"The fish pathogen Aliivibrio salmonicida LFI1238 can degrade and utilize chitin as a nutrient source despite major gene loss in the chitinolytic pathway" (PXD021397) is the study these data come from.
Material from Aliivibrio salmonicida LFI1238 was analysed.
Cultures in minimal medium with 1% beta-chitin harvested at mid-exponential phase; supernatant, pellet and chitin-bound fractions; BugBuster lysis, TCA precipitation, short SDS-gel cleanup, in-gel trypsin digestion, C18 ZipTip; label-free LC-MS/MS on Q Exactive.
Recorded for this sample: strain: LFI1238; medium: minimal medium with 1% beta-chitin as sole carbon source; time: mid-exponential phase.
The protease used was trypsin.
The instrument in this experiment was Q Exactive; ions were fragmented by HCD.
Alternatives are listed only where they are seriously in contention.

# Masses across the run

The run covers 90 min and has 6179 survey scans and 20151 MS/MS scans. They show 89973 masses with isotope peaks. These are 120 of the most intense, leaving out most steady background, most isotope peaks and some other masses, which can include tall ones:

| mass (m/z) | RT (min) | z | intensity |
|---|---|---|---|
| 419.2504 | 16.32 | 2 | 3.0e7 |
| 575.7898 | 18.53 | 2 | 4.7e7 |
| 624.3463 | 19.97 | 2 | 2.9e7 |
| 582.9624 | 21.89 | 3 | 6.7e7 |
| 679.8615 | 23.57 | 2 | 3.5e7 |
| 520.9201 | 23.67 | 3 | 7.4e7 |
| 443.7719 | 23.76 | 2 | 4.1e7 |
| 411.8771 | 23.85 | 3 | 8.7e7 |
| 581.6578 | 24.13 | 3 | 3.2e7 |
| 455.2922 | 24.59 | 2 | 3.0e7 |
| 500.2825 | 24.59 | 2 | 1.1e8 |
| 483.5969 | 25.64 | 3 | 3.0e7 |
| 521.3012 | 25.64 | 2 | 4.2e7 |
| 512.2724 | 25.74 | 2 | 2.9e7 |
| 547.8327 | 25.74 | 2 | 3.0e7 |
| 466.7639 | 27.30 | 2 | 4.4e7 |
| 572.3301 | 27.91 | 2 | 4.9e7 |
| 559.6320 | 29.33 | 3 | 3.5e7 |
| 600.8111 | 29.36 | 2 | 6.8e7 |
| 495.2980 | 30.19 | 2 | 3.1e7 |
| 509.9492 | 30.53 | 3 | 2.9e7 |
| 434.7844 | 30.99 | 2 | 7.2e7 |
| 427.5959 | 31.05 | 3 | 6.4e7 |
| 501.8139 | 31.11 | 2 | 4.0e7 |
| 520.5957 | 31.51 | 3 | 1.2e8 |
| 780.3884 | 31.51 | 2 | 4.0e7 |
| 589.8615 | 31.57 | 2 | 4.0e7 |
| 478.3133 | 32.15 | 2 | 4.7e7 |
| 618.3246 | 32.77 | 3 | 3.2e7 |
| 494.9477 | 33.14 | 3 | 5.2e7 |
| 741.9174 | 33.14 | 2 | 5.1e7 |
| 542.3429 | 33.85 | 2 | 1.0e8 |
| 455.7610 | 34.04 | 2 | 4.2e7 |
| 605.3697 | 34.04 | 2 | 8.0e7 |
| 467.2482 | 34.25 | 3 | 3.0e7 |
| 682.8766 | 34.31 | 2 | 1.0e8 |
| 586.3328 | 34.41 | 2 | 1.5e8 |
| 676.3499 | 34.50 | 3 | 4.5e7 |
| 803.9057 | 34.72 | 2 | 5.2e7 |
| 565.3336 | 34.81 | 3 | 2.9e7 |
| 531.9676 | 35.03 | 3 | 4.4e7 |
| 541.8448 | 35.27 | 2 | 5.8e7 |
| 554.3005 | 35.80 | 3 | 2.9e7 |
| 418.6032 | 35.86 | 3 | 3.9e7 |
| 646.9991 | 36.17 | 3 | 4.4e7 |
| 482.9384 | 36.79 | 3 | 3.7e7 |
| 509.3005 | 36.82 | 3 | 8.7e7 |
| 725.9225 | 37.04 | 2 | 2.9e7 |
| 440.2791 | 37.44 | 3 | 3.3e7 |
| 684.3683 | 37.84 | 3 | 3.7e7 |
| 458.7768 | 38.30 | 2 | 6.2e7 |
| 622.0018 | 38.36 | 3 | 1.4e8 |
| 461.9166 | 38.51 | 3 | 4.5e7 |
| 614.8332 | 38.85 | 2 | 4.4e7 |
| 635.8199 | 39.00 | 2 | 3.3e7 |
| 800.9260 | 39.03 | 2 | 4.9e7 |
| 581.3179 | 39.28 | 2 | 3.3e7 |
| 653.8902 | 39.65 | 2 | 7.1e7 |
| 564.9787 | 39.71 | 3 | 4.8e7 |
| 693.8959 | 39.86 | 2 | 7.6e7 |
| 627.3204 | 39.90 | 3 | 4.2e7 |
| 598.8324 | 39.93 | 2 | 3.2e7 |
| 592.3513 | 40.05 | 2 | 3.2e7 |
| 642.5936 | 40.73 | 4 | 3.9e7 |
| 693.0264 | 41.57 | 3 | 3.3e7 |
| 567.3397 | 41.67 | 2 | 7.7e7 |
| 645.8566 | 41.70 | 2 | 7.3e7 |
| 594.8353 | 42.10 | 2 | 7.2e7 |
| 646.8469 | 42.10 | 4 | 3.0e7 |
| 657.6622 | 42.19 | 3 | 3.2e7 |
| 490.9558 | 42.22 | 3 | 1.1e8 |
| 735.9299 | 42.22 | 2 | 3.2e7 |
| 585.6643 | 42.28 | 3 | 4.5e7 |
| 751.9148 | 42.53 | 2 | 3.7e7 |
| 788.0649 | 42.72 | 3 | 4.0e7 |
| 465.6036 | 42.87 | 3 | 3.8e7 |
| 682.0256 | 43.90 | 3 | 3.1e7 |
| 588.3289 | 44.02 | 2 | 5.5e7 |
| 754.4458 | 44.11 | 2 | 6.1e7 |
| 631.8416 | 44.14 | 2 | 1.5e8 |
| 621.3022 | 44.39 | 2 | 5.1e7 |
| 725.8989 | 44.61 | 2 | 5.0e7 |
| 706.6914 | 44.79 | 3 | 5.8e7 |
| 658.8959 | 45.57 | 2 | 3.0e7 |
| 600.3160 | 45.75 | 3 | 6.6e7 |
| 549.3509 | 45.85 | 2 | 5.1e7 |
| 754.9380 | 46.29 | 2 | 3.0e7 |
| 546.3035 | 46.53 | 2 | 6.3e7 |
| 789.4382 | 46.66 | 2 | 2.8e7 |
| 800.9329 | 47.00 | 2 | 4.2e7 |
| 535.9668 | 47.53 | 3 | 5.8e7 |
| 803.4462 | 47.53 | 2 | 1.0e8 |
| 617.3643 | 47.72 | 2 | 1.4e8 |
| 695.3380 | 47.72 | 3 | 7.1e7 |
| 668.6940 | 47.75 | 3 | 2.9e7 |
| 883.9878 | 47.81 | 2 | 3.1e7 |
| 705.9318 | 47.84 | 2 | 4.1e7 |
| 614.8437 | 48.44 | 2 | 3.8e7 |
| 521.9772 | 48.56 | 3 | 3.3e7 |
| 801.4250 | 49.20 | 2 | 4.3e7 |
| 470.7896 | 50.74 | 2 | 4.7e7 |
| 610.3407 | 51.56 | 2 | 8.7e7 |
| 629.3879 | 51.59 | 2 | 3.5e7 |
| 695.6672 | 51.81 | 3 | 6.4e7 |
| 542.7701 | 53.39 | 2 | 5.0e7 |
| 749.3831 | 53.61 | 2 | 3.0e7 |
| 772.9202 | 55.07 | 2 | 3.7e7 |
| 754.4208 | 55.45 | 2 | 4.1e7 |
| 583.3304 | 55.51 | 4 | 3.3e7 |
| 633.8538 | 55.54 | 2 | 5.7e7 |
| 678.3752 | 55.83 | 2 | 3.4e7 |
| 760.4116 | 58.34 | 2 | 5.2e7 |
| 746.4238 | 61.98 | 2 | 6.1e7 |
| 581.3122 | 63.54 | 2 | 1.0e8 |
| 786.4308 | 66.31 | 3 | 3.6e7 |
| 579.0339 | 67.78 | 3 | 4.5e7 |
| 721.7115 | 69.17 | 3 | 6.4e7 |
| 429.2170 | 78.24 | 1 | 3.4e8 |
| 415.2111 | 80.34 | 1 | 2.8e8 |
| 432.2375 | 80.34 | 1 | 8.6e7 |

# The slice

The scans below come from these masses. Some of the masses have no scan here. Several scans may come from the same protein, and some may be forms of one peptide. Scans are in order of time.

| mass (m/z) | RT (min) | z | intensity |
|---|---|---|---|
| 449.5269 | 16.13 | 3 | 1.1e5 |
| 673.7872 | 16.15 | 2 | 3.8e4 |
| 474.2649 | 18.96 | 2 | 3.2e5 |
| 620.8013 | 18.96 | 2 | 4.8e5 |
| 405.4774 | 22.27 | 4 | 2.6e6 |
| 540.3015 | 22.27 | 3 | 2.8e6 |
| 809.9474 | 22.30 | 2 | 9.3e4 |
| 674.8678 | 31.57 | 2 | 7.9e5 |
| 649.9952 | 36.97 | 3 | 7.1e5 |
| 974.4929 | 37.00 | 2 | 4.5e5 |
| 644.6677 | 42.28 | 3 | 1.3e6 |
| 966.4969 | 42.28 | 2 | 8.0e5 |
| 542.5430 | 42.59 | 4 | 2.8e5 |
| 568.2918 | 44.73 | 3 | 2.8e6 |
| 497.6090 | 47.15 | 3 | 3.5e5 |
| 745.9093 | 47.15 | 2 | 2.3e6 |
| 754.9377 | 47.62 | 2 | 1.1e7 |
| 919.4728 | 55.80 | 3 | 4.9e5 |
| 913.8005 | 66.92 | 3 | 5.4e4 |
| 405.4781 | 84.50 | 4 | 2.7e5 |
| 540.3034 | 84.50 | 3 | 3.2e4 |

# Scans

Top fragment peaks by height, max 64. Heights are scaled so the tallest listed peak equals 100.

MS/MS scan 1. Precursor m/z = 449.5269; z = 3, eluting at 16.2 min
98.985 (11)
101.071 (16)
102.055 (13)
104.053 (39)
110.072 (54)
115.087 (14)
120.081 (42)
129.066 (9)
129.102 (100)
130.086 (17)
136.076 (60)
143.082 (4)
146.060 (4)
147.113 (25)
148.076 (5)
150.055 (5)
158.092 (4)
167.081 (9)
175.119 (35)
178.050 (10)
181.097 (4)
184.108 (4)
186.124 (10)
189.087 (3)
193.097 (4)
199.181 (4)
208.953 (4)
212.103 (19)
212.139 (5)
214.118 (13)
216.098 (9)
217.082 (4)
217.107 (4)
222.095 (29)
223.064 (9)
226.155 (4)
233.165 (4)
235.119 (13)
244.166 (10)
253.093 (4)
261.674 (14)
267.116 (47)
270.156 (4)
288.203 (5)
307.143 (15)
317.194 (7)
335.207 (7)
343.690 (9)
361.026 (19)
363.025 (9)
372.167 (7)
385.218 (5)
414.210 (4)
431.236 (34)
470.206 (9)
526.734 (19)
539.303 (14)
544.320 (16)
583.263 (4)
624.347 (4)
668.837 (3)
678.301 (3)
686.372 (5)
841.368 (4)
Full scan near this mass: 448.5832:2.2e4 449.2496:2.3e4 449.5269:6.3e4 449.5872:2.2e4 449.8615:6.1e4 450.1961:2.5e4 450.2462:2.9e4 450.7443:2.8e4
Ions assigned: 147.113 is y1 +K, 307.143 is y2 +C(+57.02), 470.206 is y3 +Y, 678.301 is y5 +AH, 841.368 is y6 +Y, 526.734 is y8^2 +PN, 129.102 is y1-H2O, 130.086 is y1-NH3, 267.116 is a2, 372.167 is YAH internal, 583.263 is PNYAH internal, 104.053 is immonium M, 110.072 is immonium H, 136.076 is immonium Y
Hits:
- MYPNYAHYC(+57.02)K (99%)
Source protein: Uncharacterized protein (VSAL_I2848, B6ENB4)

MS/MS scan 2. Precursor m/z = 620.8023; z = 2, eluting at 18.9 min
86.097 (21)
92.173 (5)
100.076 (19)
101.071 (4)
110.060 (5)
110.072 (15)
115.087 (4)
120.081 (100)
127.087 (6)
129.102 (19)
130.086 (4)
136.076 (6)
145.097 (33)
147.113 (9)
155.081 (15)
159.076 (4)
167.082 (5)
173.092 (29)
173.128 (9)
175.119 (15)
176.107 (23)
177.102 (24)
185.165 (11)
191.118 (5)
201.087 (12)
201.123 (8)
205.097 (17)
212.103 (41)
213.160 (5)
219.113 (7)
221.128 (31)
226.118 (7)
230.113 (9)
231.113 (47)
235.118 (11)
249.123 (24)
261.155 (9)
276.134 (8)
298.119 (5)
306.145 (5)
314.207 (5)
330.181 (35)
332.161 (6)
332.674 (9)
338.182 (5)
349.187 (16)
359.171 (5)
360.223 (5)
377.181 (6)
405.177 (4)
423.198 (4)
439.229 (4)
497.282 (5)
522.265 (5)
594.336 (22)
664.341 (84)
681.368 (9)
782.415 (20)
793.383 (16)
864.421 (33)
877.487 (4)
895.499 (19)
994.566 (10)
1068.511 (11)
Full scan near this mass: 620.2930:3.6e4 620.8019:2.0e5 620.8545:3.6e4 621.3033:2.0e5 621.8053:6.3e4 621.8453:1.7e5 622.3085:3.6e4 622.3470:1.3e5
Ions assigned: 175.119 is y1 +R, 338.182 is y2 +Y, 439.229 is y3 +T, 664.341 is y5 +PQ, 332.674 is y5^2, 793.383 is y6 +E, 864.421 is y7 +A, 1068.511 is y9 +GF, 173.092 is b2 +AT, 230.113 is b3 +G, 377.181 is b4 +F, 155.081 is b2-H2O, 212.103 is b3-H2O, 359.171 is b4-H2O, 145.097 is a2, 349.187 is a4, 159.076 is TG internal, 177.102 is GF-CO internal, 191.118 is FA-CO internal, 201.087 is AE internal, 205.097 is GF internal, 219.113 is FA internal, 226.118 is PQ internal, 276.134 is GFA internal, 306.145 is TGF internal, 405.177 is GFAE internal, 101.071 is immonium Q, 120.081 is immonium F, 136.076 is immonium Y
Hits:
- ATGFAEPQTYR (99%)
Source protein: Uncharacterized protein (VSAL_I2848, B6ENB4)

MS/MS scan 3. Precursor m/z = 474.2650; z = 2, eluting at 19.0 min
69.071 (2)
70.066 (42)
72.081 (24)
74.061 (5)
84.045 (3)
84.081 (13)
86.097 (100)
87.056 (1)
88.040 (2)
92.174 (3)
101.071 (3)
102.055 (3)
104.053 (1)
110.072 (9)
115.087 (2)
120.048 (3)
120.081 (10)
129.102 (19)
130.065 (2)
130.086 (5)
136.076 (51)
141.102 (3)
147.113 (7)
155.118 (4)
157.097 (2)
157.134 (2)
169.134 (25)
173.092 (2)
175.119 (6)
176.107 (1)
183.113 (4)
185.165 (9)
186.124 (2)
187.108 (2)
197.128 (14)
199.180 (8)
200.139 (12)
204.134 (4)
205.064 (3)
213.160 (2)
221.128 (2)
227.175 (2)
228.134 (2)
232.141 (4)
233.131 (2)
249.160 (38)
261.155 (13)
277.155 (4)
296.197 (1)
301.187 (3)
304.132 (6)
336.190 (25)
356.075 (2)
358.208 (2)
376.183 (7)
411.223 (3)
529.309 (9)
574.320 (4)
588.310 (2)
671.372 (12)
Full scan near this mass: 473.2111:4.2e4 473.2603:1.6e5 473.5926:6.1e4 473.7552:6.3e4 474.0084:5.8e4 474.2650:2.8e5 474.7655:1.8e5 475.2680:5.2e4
Ions assigned: 147.113 is y1 +K, 204.134 is y2 +G, 261.155 is y3 +G, 376.183 is y4 +D, 574.320 is y6 +VV, 671.372 is y7 +P, 336.190 is y7^2, 277.155 is b2 +IY, 129.102 is y1-H2O, 130.086 is y1-NH3, 186.124 is y2-H2O, 187.108 is y2-NH3, 249.160 is a2, 169.134 is PV-CO internal, 197.128 is PV internal, 296.197 is PVV internal, 411.223 is PVVD internal, 70.066 is immonium P, 72.081 is immonium V, 84.081 is immonium K-NH3, 86.097 is immonium L/I, 88.040 is immonium D, 136.076 is immonium Y
Hits:
- IYPVVDGGK (99%)
Source protein: CBS domain-containing protein (VSAL_I2064, B6EHT6)

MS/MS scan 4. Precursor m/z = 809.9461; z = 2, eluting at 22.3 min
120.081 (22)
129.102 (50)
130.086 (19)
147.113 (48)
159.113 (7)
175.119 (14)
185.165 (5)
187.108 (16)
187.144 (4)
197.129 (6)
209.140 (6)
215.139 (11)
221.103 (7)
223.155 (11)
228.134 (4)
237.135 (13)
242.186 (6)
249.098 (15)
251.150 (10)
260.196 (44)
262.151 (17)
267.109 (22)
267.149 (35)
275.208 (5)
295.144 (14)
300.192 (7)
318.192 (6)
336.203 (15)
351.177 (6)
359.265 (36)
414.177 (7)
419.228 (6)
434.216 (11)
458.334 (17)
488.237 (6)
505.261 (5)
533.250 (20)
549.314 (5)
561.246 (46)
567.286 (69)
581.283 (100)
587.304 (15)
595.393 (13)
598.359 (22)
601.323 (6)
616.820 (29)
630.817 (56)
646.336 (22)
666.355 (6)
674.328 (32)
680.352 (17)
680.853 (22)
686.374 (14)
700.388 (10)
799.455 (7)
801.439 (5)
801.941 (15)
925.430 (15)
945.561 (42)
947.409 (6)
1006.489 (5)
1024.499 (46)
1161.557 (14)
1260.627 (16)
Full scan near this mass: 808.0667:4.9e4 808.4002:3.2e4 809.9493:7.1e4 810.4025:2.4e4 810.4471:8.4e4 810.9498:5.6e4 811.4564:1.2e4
Ions assigned: 147.113 is y1 +K, 260.196 is y2 +L, 359.265 is y3 +V, 458.334 is y4 +V, 595.393 is y5 +H, 945.561 is y8 +HNV, 598.359 is y10^2 +HI, 295.144 is b2 +FF, 561.246 is b4 +EH, 674.328 is b5 +I, 925.430 is b7 +HN, 1024.499 is b8 +V, 1161.557 is b9 +H, 581.283 is b9^2, 1260.627 is b10 +V, 630.817 is b10^2, 680.352 is b11^2 +V, 129.102 is y1-H2O, 130.086 is y1-NH3, 242.186 is y2-H2O, 1006.489 is b8-H2O, 267.149 is a2, 533.250 is a4, 646.336 is a5, 801.439 is prec-NH3^2, 209.140 is VH-CO internal, 223.155 is HI-CO internal, 237.135 is VH internal, 249.098 is EH-H2O internal, 251.150 is HI internal, 267.109 is EH internal, 336.203 is VHV internal, 351.177 is HNV internal, 414.177 is FEH internal, 488.237 is HNVH internal, 120.081 is immonium F, 680.853 is b11^2 isotope
Hits:
- FFEHIHNVHVVLK (99%)
Source protein: Ribosome hibernation promoting factor (VSAL_I0497, B6EMA1)

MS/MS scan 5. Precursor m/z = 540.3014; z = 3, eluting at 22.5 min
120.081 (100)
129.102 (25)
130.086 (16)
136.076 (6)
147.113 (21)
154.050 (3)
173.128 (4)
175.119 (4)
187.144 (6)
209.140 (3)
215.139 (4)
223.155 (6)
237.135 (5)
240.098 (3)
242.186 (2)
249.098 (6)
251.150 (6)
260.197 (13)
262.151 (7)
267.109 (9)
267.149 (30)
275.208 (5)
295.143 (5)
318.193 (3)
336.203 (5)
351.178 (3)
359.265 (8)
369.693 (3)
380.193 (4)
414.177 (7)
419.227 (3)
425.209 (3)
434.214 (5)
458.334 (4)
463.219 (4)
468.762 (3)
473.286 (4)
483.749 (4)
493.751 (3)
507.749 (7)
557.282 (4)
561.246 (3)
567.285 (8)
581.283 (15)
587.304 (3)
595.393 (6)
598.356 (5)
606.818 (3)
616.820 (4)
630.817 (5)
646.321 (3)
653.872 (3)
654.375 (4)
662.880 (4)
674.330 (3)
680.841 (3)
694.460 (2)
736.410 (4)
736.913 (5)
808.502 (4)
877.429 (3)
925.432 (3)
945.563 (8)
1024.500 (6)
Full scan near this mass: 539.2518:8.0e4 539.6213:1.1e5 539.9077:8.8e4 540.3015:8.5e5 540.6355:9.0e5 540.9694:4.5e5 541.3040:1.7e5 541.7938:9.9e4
The same neutral mass as scan 4, in a different charge state and at about the same time. Recurring here: scan 4's b10^2, y1, y2, y3, y4, y5, y8 and y10^2.
Ions assigned: 147.113 is y1 +K, 260.197 is y2 +L, 359.265 is y3 +V, 458.334 is y4 +V, 595.393 is y5 +H, 694.460 is y6 +V, 808.502 is y7 +N, 945.563 is y8 +H, 473.286 is y8^2, 598.356 is y10^2 +HI, 662.880 is y11^2 +E, 736.410 is y12^2 +F, 295.143 is b2 +FF, 561.246 is b4 +EH, 674.330 is b5 +I, 925.432 is b7 +HN, 463.219 is b7^2, 1024.500 is b8 +V, 581.283 is b9^2 +H, 630.817 is b10^2 +V, 129.102 is y1-H2O, 130.086 is y1-NH3, 242.186 is y2-H2O, 653.872 is y11-H2O^2, 267.149 is a2, 209.140 is VH-CO internal, 223.155 is HI-CO internal, 237.135 is VH internal, 249.098 is EH-H2O internal, 251.150 is HI internal, 267.109 is EH internal, 336.203 is VHV internal, 351.178 is HNV internal, 380.193 is EHI internal, 414.177 is FEH internal, 120.081 is immonium F, 654.375 is y11-H2O^2 isotope, 736.913 is y12^2 isotope
Hits:
- FFEHIHNVHVVLK (99%)
Source protein: Ribosome hibernation promoting factor (VSAL_I0497, B6EMA1)

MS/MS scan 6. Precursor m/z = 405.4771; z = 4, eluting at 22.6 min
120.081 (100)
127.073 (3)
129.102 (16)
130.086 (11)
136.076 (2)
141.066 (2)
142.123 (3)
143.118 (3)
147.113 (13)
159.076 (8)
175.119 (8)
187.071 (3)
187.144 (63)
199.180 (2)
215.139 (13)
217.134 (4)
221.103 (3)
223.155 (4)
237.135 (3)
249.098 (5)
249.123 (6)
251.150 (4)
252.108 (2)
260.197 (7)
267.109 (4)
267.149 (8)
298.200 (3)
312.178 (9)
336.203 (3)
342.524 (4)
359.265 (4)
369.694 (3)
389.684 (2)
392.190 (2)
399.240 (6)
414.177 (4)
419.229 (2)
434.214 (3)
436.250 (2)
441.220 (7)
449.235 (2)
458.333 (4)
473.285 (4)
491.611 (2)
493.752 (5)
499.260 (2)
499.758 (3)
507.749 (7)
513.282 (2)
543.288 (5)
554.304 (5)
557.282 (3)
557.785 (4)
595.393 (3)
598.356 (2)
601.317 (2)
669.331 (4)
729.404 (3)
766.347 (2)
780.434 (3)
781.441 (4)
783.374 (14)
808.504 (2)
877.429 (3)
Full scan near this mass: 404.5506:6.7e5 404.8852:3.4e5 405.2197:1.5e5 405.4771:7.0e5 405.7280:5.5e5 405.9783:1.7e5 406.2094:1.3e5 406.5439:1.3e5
Same neutral mass as scan 4, in a different charge state and at about the same time. The peaks in common include scan 4's y1, y2, y3, y4, y5 and y10^2.
Ions assigned: 147.113 is y1 +K, 260.197 is y2 +L, 359.265 is y3 +V, 458.333 is y4 +V, 595.393 is y5 +H, 298.200 is y5^2, 808.504 is y7 +NV, 473.285 is y8^2 +H, 598.356 is y10^2 +HI, 399.240 is y10^3, 129.102 is y1-H2O, 130.086 is y1-NH3, 267.149 is a2, 336.203 is VHV internal, 414.177 is FEH internal, 120.081 is immonium F
Hits:
- FFEHIHNVHVVLK (99%)
Source protein: Ribosome hibernation promoting factor (VSAL_I0497, B6EMA1)
Further peaks fit a co-eluting peptide: TLTLNDIEHR (3+), giving 175.119 is y1, 215.139 is b2, 312.178 is y2, 441.220 is y3, 554.304 is y4, 669.331 is y5, 783.374 is y6

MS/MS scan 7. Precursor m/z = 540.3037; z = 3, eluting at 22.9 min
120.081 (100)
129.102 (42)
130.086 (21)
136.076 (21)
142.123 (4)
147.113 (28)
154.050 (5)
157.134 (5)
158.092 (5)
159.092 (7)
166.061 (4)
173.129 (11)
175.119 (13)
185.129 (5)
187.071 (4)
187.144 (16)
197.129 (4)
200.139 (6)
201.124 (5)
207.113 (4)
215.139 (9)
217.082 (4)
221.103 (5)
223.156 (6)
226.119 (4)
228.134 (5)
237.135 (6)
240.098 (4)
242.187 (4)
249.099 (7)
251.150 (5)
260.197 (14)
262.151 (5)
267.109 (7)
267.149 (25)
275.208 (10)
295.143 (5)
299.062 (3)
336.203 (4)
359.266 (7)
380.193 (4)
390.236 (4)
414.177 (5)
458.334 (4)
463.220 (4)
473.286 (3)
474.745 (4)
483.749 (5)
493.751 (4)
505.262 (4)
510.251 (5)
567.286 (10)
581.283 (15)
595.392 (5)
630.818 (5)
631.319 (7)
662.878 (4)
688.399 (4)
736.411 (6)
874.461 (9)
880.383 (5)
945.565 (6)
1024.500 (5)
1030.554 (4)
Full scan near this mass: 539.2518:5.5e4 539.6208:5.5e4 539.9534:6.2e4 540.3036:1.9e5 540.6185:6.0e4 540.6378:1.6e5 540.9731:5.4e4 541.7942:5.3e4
The same precursor as scan 5 and at about the same time. Recurring here: that scan's y2, y3, y4, y5, y8, y8^2, y11^2 and y12^2.
Ions assigned: 147.113 is y1 +K, 260.197 is y2 +L, 359.266 is y3 +V, 458.334 is y4 +V, 595.392 is y5 +H, 945.565 is y8 +HNV, 473.286 is y8^2, 662.878 is y11^2 +EHI, 736.411 is y12^2 +F, 295.143 is b2 +FF, 463.220 is b7^2, 1024.500 is b8 +V, 581.283 is b9^2 +H, 630.818 is b10^2 +V, 129.102 is y1-H2O, 130.086 is y1-NH3, 242.187 is y2-H2O, 267.149 is a2, 223.156 is HI-CO internal, 237.135 is VH internal, 249.099 is EH-H2O internal, 251.150 is HI internal, 267.109 is EH internal, 336.203 is VHV internal, 380.193 is EHI internal, 414.177 is FEH internal, 120.081 is immonium F, 631.319 is b10^2 isotope
Hits:
- FFEHIHNVHVVLK (90%)
Source protein: Ribosome hibernation promoting factor (VSAL_I0497, B6EMA1)

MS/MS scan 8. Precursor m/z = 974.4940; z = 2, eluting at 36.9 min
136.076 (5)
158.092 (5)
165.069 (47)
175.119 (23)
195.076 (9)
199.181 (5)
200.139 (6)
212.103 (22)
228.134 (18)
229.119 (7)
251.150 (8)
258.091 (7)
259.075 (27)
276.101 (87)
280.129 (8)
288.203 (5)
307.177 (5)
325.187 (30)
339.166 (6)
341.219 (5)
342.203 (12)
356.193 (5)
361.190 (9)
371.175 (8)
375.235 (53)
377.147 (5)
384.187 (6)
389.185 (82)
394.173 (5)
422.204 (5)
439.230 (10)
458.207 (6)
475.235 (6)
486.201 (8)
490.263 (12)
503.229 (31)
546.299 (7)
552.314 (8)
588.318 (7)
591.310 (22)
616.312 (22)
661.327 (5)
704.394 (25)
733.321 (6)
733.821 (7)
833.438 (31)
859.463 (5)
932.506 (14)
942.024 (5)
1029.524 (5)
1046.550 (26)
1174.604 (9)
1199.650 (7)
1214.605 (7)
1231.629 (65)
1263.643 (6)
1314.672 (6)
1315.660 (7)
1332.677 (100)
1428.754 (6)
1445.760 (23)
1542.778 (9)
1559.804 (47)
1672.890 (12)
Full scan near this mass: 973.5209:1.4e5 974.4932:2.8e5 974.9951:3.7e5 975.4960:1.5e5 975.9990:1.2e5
Ions assigned: 175.119 is y1 +R, 288.203 is y2 +L, 375.235 is y3 +S, 490.263 is y4 +D, 591.310 is y5 +T, 704.394 is y6 +L, 833.438 is y7 +E, 932.506 is y8 +V, 1046.550 is y9 +N, 1174.604 is y10 +Q, 1231.629 is y11 +G, 1332.677 is y12 +T, 1445.760 is y13 +I, 1559.804 is y14 +N, 1672.890 is y15 +I, 276.101 is b2 +M(+15.99)Q, 389.185 is b3 +I, 503.229 is b4 +N, 616.312 is b5 +I, 158.092 is y1-NH3, 1029.524 is y9-NH3, 1214.605 is y11-NH3, 1314.672 is y12-H2O, 1315.660 is y12-NH3, 1542.778 is y14-NH3, 212.103 is b2-CH4SO, 258.091 is b2-H2O, 259.075 is b2-NH3, 325.187 is b3-CH4SO, 371.175 is b3-H2O, 439.230 is b4-CH4SO, 486.201 is b4-NH3, 552.314 is b5-CH4SO, 361.190 is a3, 475.235 is a4, 588.318 is a5, 200.139 is IN-CO internal, 228.134 is IN internal, 229.119 is VE internal, 341.219 is INI internal, 342.203 is VEL internal, 356.193 is QIN internal
Hits:
- M(+15.99)QINITGQNVELTDSLR (99%)
Source protein: Ribosome hibernation promoting factor (VSAL_I0497, B6EMA1)

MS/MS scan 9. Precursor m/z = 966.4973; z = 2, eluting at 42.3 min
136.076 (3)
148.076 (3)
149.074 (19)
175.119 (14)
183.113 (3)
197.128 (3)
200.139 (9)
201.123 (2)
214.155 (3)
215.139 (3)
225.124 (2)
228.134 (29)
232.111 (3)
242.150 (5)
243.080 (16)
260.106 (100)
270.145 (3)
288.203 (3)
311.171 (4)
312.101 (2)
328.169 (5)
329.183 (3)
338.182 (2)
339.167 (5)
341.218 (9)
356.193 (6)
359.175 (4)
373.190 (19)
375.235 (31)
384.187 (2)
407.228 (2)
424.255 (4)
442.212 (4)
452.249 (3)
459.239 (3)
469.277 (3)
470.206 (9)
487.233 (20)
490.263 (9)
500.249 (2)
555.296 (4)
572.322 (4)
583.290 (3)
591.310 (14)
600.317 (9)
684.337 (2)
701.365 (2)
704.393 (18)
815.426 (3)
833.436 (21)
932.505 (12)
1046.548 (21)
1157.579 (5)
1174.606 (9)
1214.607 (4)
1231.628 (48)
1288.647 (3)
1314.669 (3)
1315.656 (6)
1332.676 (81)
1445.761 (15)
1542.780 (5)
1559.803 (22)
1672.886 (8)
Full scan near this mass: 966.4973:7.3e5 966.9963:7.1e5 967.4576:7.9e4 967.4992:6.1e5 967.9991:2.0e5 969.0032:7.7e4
Relative to scan 8, the neutral mass is about 15.99 Da lighter. The peaks in common include scan 8's y8, y9, y10, y11, y12, y13, y14 and y15. Moved by the same mass: scan 8's b2 to 260.106, b3 to 373.190, b4 to 487.233, b5 to 600.317.
Ions assigned: 175.119 is y1 +R, 288.203 is y2 +L, 375.235 is y3 +S, 490.263 is y4 +D, 591.310 is y5 +T, 704.393 is y6 +L, 833.436 is y7 +E, 932.505 is y8 +V, 1046.548 is y9 +N, 1174.606 is y10 +Q, 1231.628 is y11 +G, 1332.676 is y12 +T, 1445.761 is y13 +I, 1559.803 is y14 +N, 1672.886 is y15 +I, 260.106 is b2 +MQ, 373.190 is b3 +I, 487.233 is b4 +N, 600.317 is b5 +I, 701.365 is b6 +T, 815.426 is y7-H2O, 1157.579 is y10-NH3, 1214.607 is y11-NH3, 1314.669 is y12-H2O, 1315.656 is y12-NH3, 1542.780 is y14-NH3, 243.080 is b2-NH3, 470.206 is b4-NH3, 583.290 is b5-NH3, 684.337 is b6-NH3, 232.111 is a2, 459.239 is a4, 572.322 is a5, 183.113 is SL-H2O internal, 197.128 is IT-H2O internal, 200.139 is IN-CO internal, 201.123 is SL internal, 214.155 is QI-CO internal, 215.139 is IT internal, 228.134 is IN internal, 242.150 is QI internal, 311.171 is NIT-H2O internal, 329.183 is NIT internal, 341.218 is INI internal, 356.193 is QIN internal, 469.277 is QINI internal
Hits:
- MQINITGQNVELTDSLR (99%)
Source protein: Ribosome hibernation promoting factor (VSAL_I0497, B6EMA1)

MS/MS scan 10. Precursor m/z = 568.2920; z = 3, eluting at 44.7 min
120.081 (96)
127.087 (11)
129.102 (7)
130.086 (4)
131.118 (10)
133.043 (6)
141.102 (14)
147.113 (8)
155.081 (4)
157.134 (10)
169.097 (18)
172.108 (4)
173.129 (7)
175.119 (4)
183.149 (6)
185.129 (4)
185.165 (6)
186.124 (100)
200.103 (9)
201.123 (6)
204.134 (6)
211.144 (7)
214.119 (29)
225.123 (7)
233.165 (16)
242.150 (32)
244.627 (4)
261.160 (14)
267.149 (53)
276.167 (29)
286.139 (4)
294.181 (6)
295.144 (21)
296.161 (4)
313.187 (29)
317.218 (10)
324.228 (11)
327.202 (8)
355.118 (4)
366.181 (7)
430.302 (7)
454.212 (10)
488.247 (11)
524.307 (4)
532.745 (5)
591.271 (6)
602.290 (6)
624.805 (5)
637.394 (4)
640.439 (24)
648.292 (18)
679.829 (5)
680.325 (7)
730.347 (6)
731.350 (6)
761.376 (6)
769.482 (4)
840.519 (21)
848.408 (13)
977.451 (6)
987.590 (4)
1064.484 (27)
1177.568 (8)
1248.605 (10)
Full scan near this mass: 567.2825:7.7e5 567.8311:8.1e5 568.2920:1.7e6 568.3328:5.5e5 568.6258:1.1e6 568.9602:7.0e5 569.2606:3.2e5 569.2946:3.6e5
Ions assigned: 147.113 is y1 +K, 294.181 is y2 +F, 454.212 is y3 +C(+57.02), 591.271 is y4 +H, 648.292 is y5 +G, 761.376 is y6 +I, 848.408 is y7 +S, 977.451 is y8 +E, 1064.484 is y9 +S, 532.745 is y9^2, 1177.568 is y10 +I, 1248.605 is y11 +A, 624.805 is y11^2, 214.119 is b2 +NV, 327.202 is b3 +L, 129.102 is y1-H2O, 130.086 is y1-NH3, 679.829 is y12-H2O^2, 680.325 is y12-NH3^2, 186.124 is a2, 157.134 is AI-CO internal, 172.108 is QA-CO internal, 173.129 is IS-CO internal, 185.129 is AI internal, 200.103 is QA internal, 201.123 is IS internal, 242.150 is LQ internal, 313.187 is LQA internal, 355.118 is GHC(+57.02) internal, 120.081 is immonium F, 133.043 is immonium C(cam)
Hits:
- NVLQAISESIGHC(+57.02)FK (99%)
Source protein: CBS domain-containing protein (VSAL_I2064, B6EHT6)
Further peaks fit a co-eluting peptide: FFAQPILLGK (2+), giving 204.134 is y2, 295.144 is b2, 317.218 is y3, 366.181 is b3, 430.302 is y4, 640.439 is y6

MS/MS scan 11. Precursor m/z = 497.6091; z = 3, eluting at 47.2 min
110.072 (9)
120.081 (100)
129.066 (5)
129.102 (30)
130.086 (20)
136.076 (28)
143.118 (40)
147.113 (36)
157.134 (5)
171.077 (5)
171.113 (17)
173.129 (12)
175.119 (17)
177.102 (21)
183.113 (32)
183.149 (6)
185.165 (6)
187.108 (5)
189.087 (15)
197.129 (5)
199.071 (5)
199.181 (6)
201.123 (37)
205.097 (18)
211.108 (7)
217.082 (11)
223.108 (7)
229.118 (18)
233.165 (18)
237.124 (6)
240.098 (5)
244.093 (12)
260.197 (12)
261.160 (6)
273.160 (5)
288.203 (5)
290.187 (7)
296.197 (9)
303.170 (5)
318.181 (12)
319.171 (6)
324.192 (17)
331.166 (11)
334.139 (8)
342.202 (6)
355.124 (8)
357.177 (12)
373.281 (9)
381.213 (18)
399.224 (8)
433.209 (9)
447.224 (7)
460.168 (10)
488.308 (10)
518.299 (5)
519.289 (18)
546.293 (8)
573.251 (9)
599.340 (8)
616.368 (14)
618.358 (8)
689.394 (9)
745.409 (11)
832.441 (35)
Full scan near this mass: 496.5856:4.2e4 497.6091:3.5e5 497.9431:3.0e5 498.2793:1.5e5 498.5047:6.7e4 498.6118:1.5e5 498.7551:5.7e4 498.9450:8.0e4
Ions assigned: 147.113 is y1 +K, 260.197 is y2 +I, 373.281 is y3 +L, 488.308 is y4 +D, 616.368 is y5 +Q, 745.409 is y6 +E, 832.441 is y7 +S, 229.118 is b2 +EV, 342.202 is b3 +I, 399.224 is b4 +G, 546.293 is b5 +F, 129.102 is y1-H2O, 130.086 is y1-NH3, 599.340 is y5-NH3, 211.108 is b2-H2O, 324.192 is b3-H2O, 381.213 is b4-H2O, 201.123 is a2, 518.299 is a5, 143.118 is IG-CO internal, 171.113 is IG internal, 177.102 is GF-CO internal, 189.087 is SE-CO internal, 199.071 is SE-H2O internal, 205.097 is GF internal, 217.082 is SE internal, 233.165 is FI-CO internal, 244.093 is QD internal, 261.160 is FI internal, 318.181 is IGF internal, 357.177 is QDL internal, 460.168 is SEQD internal, 120.081 is immonium F
Hits:
- EVIGFISEQDLIK (99%)
Source protein: CBS domain-containing protein (VSAL_I2064, B6EHT6)

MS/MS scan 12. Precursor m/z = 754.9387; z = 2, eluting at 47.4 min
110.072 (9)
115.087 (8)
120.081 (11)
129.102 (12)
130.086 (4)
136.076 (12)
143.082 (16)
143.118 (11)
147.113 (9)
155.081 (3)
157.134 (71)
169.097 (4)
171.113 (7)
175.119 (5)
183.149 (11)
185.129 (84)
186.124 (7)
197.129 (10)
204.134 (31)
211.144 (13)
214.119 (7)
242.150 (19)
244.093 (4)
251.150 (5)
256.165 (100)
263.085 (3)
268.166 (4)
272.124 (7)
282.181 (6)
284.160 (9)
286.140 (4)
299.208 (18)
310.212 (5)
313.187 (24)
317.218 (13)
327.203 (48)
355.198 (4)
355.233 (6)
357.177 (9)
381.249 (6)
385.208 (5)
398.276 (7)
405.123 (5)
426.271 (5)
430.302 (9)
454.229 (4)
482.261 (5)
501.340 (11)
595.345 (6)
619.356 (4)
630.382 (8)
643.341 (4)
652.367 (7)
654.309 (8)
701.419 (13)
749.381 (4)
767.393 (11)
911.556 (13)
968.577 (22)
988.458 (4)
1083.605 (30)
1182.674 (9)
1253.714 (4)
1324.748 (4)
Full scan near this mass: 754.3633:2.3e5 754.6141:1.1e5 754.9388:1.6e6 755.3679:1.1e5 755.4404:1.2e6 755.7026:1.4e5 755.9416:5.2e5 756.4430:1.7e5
Ions assigned: nothing assigned
Hits: no peptide assigned

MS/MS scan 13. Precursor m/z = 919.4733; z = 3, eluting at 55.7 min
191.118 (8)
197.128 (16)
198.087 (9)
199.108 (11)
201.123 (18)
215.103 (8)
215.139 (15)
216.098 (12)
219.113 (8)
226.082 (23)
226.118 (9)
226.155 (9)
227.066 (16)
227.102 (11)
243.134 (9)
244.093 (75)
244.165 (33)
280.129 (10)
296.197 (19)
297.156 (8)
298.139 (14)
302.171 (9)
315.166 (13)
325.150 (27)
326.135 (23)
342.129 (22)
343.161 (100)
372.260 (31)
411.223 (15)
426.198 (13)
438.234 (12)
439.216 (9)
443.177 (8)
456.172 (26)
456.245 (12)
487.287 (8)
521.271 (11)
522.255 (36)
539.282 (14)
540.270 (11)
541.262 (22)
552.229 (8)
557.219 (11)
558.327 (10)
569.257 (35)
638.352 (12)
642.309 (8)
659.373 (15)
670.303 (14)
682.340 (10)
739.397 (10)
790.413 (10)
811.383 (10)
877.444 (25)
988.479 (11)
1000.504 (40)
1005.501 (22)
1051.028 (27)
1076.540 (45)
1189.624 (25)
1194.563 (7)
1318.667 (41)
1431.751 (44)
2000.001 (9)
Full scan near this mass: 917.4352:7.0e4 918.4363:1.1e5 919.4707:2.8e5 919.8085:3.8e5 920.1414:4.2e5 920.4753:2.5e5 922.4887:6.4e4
Ions assigned: 244.165 is y2 +PK, 372.260 is y3 +K, 487.287 is y4 +D, 558.327 is y5 +A, 659.373 is y6 +T, 790.413 is y7 +M, 877.444 is y8 +S, 1005.501 is y9 +Q, 1076.540 is y10 +A, 1189.624 is y11 +L, 1318.667 is y12 +E, 1431.751 is y13 +I, 2000.001 is y18, 1000.504 is y18^2, 1051.028 is y19^2 +T, 244.093 is b2 +QD, 343.161 is b3 +V, 456.245 is b4 +L, 226.155 is y2-H2O, 988.479 is y9-NH3, 226.082 is b2-H2O, 227.066 is b2-NH3, 325.150 is b3-H2O, 326.135 is b3-NH3, 438.234 is b4-H2O, 439.216 is b4-NH3, 539.282 is b5-H2O, 540.270 is b5-NH3, 638.352 is b6-H2O, 739.397 is b7-H2O, 1194.563 is b11-H2O, 216.098 is a2, 315.166 is a3, 197.128 is LT-H2O internal, 199.108 is TP internal, 201.123 is TV internal, 215.103 is DV internal, 215.139 is LT internal, 227.102 is PE internal, 243.134 is IE internal, 302.171 is TVT internal, 342.129 is PED internal, 443.177 is TPED internal, 456.172 is PEDN internal, 569.257 is PEDNI internal, 682.340 is PEDNII internal
Hits:
- QDVLTVTPEDNIIELAQSMTADKPK (99%)
Source protein: CBS domain-containing protein (VSAL_I2064, B6EHT6)

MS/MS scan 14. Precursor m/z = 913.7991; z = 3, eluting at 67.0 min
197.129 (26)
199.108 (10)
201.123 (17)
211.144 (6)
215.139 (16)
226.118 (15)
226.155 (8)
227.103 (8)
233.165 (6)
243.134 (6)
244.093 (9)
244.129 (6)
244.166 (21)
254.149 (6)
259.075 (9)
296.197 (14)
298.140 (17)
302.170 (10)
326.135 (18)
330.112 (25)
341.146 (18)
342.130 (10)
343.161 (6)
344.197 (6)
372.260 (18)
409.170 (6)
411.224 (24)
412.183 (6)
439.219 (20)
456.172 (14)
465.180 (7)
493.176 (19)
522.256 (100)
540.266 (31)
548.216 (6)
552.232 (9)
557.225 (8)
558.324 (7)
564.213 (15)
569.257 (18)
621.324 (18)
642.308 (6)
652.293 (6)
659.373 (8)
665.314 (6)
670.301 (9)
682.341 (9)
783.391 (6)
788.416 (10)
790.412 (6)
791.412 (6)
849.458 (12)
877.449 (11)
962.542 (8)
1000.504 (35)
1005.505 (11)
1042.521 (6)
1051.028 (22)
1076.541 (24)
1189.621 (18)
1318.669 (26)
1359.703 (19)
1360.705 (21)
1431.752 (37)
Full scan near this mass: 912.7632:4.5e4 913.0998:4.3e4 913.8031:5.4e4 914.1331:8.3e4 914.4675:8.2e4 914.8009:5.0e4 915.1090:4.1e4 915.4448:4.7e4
Relative to scan 13, this peptide measures about 17.02 Da lighter. The peaks in common include scan 13's y8, y9, y10, y11, y12, y13, y18^2 and y19^2. Shifted by that mass: that scan's b3 to 326.135, b4 to 439.219.
Ions assigned: 244.166 is y2 +PK, 372.260 is y3 +K, 558.324 is y5 +AD, 659.373 is y6 +T, 790.412 is y7 +M, 877.449 is y8 +S, 1005.505 is y9 +Q, 1076.541 is y10 +A, 1189.621 is y11 +L, 1318.669 is y12 +E, 1431.752 is y13 +I, 1000.504 is y18^2, 1051.028 is y19^2 +T, 326.135 is b3 +(-17.03)-QDV, 439.219 is b4 +L, 540.266 is b5 +T, 226.155 is y2-H2O, 1042.521 is y19-NH3^2, 522.256 is b5-H2O, 621.324 is b6-H2O, 298.140 is a3, 411.224 is a4, 197.129 is LT-H2O internal, 199.108 is TP internal, 201.123 is TV internal, 215.139 is LT internal, 227.103 is PE internal, 243.134 is IE internal, 244.129 is DK internal, 302.170 is TVT internal, 342.130 is PED internal, 343.161 is DNI internal, 456.172 is PEDN internal, 569.257 is PEDNI internal, 682.341 is PEDNII internal
Hits:
- (-17.03)-QDVLTVTPEDNIIELAQSMTADKPK (99%)
Source protein: CBS domain-containing protein (VSAL_I2064, B6EHT6)

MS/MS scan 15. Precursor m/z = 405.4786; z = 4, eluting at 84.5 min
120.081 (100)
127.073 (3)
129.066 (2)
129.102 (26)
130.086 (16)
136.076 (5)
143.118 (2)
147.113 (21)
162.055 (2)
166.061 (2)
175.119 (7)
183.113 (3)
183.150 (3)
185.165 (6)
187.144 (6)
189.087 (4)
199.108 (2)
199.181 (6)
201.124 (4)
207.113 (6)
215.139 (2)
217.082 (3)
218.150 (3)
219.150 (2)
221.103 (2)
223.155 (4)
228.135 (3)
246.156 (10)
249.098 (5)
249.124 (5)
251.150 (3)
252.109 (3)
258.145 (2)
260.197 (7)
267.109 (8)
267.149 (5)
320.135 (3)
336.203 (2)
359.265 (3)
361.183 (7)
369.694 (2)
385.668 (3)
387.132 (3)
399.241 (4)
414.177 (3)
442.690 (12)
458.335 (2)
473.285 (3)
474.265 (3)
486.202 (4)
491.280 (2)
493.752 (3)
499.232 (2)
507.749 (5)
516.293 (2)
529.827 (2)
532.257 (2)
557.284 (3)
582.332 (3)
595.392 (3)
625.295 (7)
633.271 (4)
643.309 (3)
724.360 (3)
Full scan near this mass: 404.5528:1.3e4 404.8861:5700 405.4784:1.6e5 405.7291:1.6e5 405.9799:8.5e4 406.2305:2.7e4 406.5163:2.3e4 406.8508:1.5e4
The same neutral mass as scan 5, at another charge, but 62 min later. The peaks in common include scan 5's y1, y2, y3, y4, y5 and y8^2.
Ions assigned: 147.113 is y1 +K, 260.197 is y2 +L, 359.265 is y3 +V, 458.335 is y4 +V, 595.392 is y5 +H, 473.285 is y8^2 +HNV, 529.827 is y9^2 +I, 399.241 is y10^3 +H, 491.280 is y12^3 +FE, 129.102 is y1-H2O, 130.086 is y1-NH3, 267.149 is a2, 223.155 is HI-CO internal, 249.098 is EH-H2O internal, 251.150 is HI internal, 252.109 is HN internal, 267.109 is EH internal, 336.203 is VHV internal, 414.177 is FEH internal, 120.081 is immonium F
Hits:
- FFEHIHNVHVVLK (99%)
Source protein: Ribosome hibernation promoting factor (VSAL_I0497, B6EMA1)

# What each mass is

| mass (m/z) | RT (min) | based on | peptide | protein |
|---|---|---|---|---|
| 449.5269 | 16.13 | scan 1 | MYPNYAHYC(+57.02)K | Uncharacterized protein (B6ENB4) |
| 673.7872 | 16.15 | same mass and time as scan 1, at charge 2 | MYPNYAHYC(+57.02)K | Uncharacterized protein (B6ENB4) |
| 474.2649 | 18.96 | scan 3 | IYPVVDGGK | CBS domain-containing protein (B6EHT6) |
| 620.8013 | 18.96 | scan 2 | ATGFAEPQTYR | Uncharacterized protein (B6ENB4) |
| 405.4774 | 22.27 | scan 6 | FFEHIHNVHVVLK | Ribosome hibernation promoting factor (B6EMA1) |
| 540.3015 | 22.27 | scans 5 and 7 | FFEHIHNVHVVLK | Ribosome hibernation promoting factor (B6EMA1) |
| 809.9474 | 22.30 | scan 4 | FFEHIHNVHVVLK | Ribosome hibernation promoting factor (B6EMA1) |
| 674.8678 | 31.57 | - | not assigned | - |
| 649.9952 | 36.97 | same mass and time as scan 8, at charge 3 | M(+15.99)QINITGQNVELTDSLR | Ribosome hibernation promoting factor (B6EMA1) |
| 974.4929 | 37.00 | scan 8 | M(+15.99)QINITGQNVELTDSLR | Ribosome hibernation promoting factor (B6EMA1) |
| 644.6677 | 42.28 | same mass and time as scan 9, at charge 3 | MQINITGQNVELTDSLR | Ribosome hibernation promoting factor (B6EMA1) |
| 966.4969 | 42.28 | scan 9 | MQINITGQNVELTDSLR | Ribosome hibernation promoting factor (B6EMA1) |
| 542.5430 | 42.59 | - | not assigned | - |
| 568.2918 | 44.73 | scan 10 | NVLQAISESIGHC(+57.02)FK | CBS domain-containing protein (B6EHT6) |
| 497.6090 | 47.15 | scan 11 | EVIGFISEQDLIK | CBS domain-containing protein (B6EHT6) |
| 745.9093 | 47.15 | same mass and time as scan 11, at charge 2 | EVIGFISEQDLIK | CBS domain-containing protein (B6EHT6) |
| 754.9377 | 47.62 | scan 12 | not assigned | - |
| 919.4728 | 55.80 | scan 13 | QDVLTVTPEDNIIELAQSMTADKPK | CBS domain-containing protein (B6EHT6) |
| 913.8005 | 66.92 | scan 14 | (-17.03)-QDVLTVTPEDNIIELAQSMTADKPK | CBS domain-containing protein (B6EHT6) |
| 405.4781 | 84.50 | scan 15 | FFEHIHNVHVVLK | Ribosome hibernation promoting factor (B6EMA1) |
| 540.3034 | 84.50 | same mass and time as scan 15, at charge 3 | FFEHIHNVHVVLK | Ribosome hibernation promoting factor (B6EMA1) |

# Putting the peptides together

- Scans 1 and 2: 2 peptides of Uncharacterized protein (VSAL_I2848, B6ENB4). These scans cover residues 29-49 of its 197 residues.
- Scans 3, 10, 11, 13 and 14: 4 peptides of CBS domain-containing protein (VSAL_I2064, B6EHT6). These scans cover residues 47-59, 80-113 and 122-136 of its 139 residues.
- Scans 4, 5, 6, 7, 8, 9 and 15: 2 peptides of Ribosome hibernation promoting factor (VSAL_I0497, B6EMA1). These scans cover residues 1-17 and 30-42 of its 95 residues.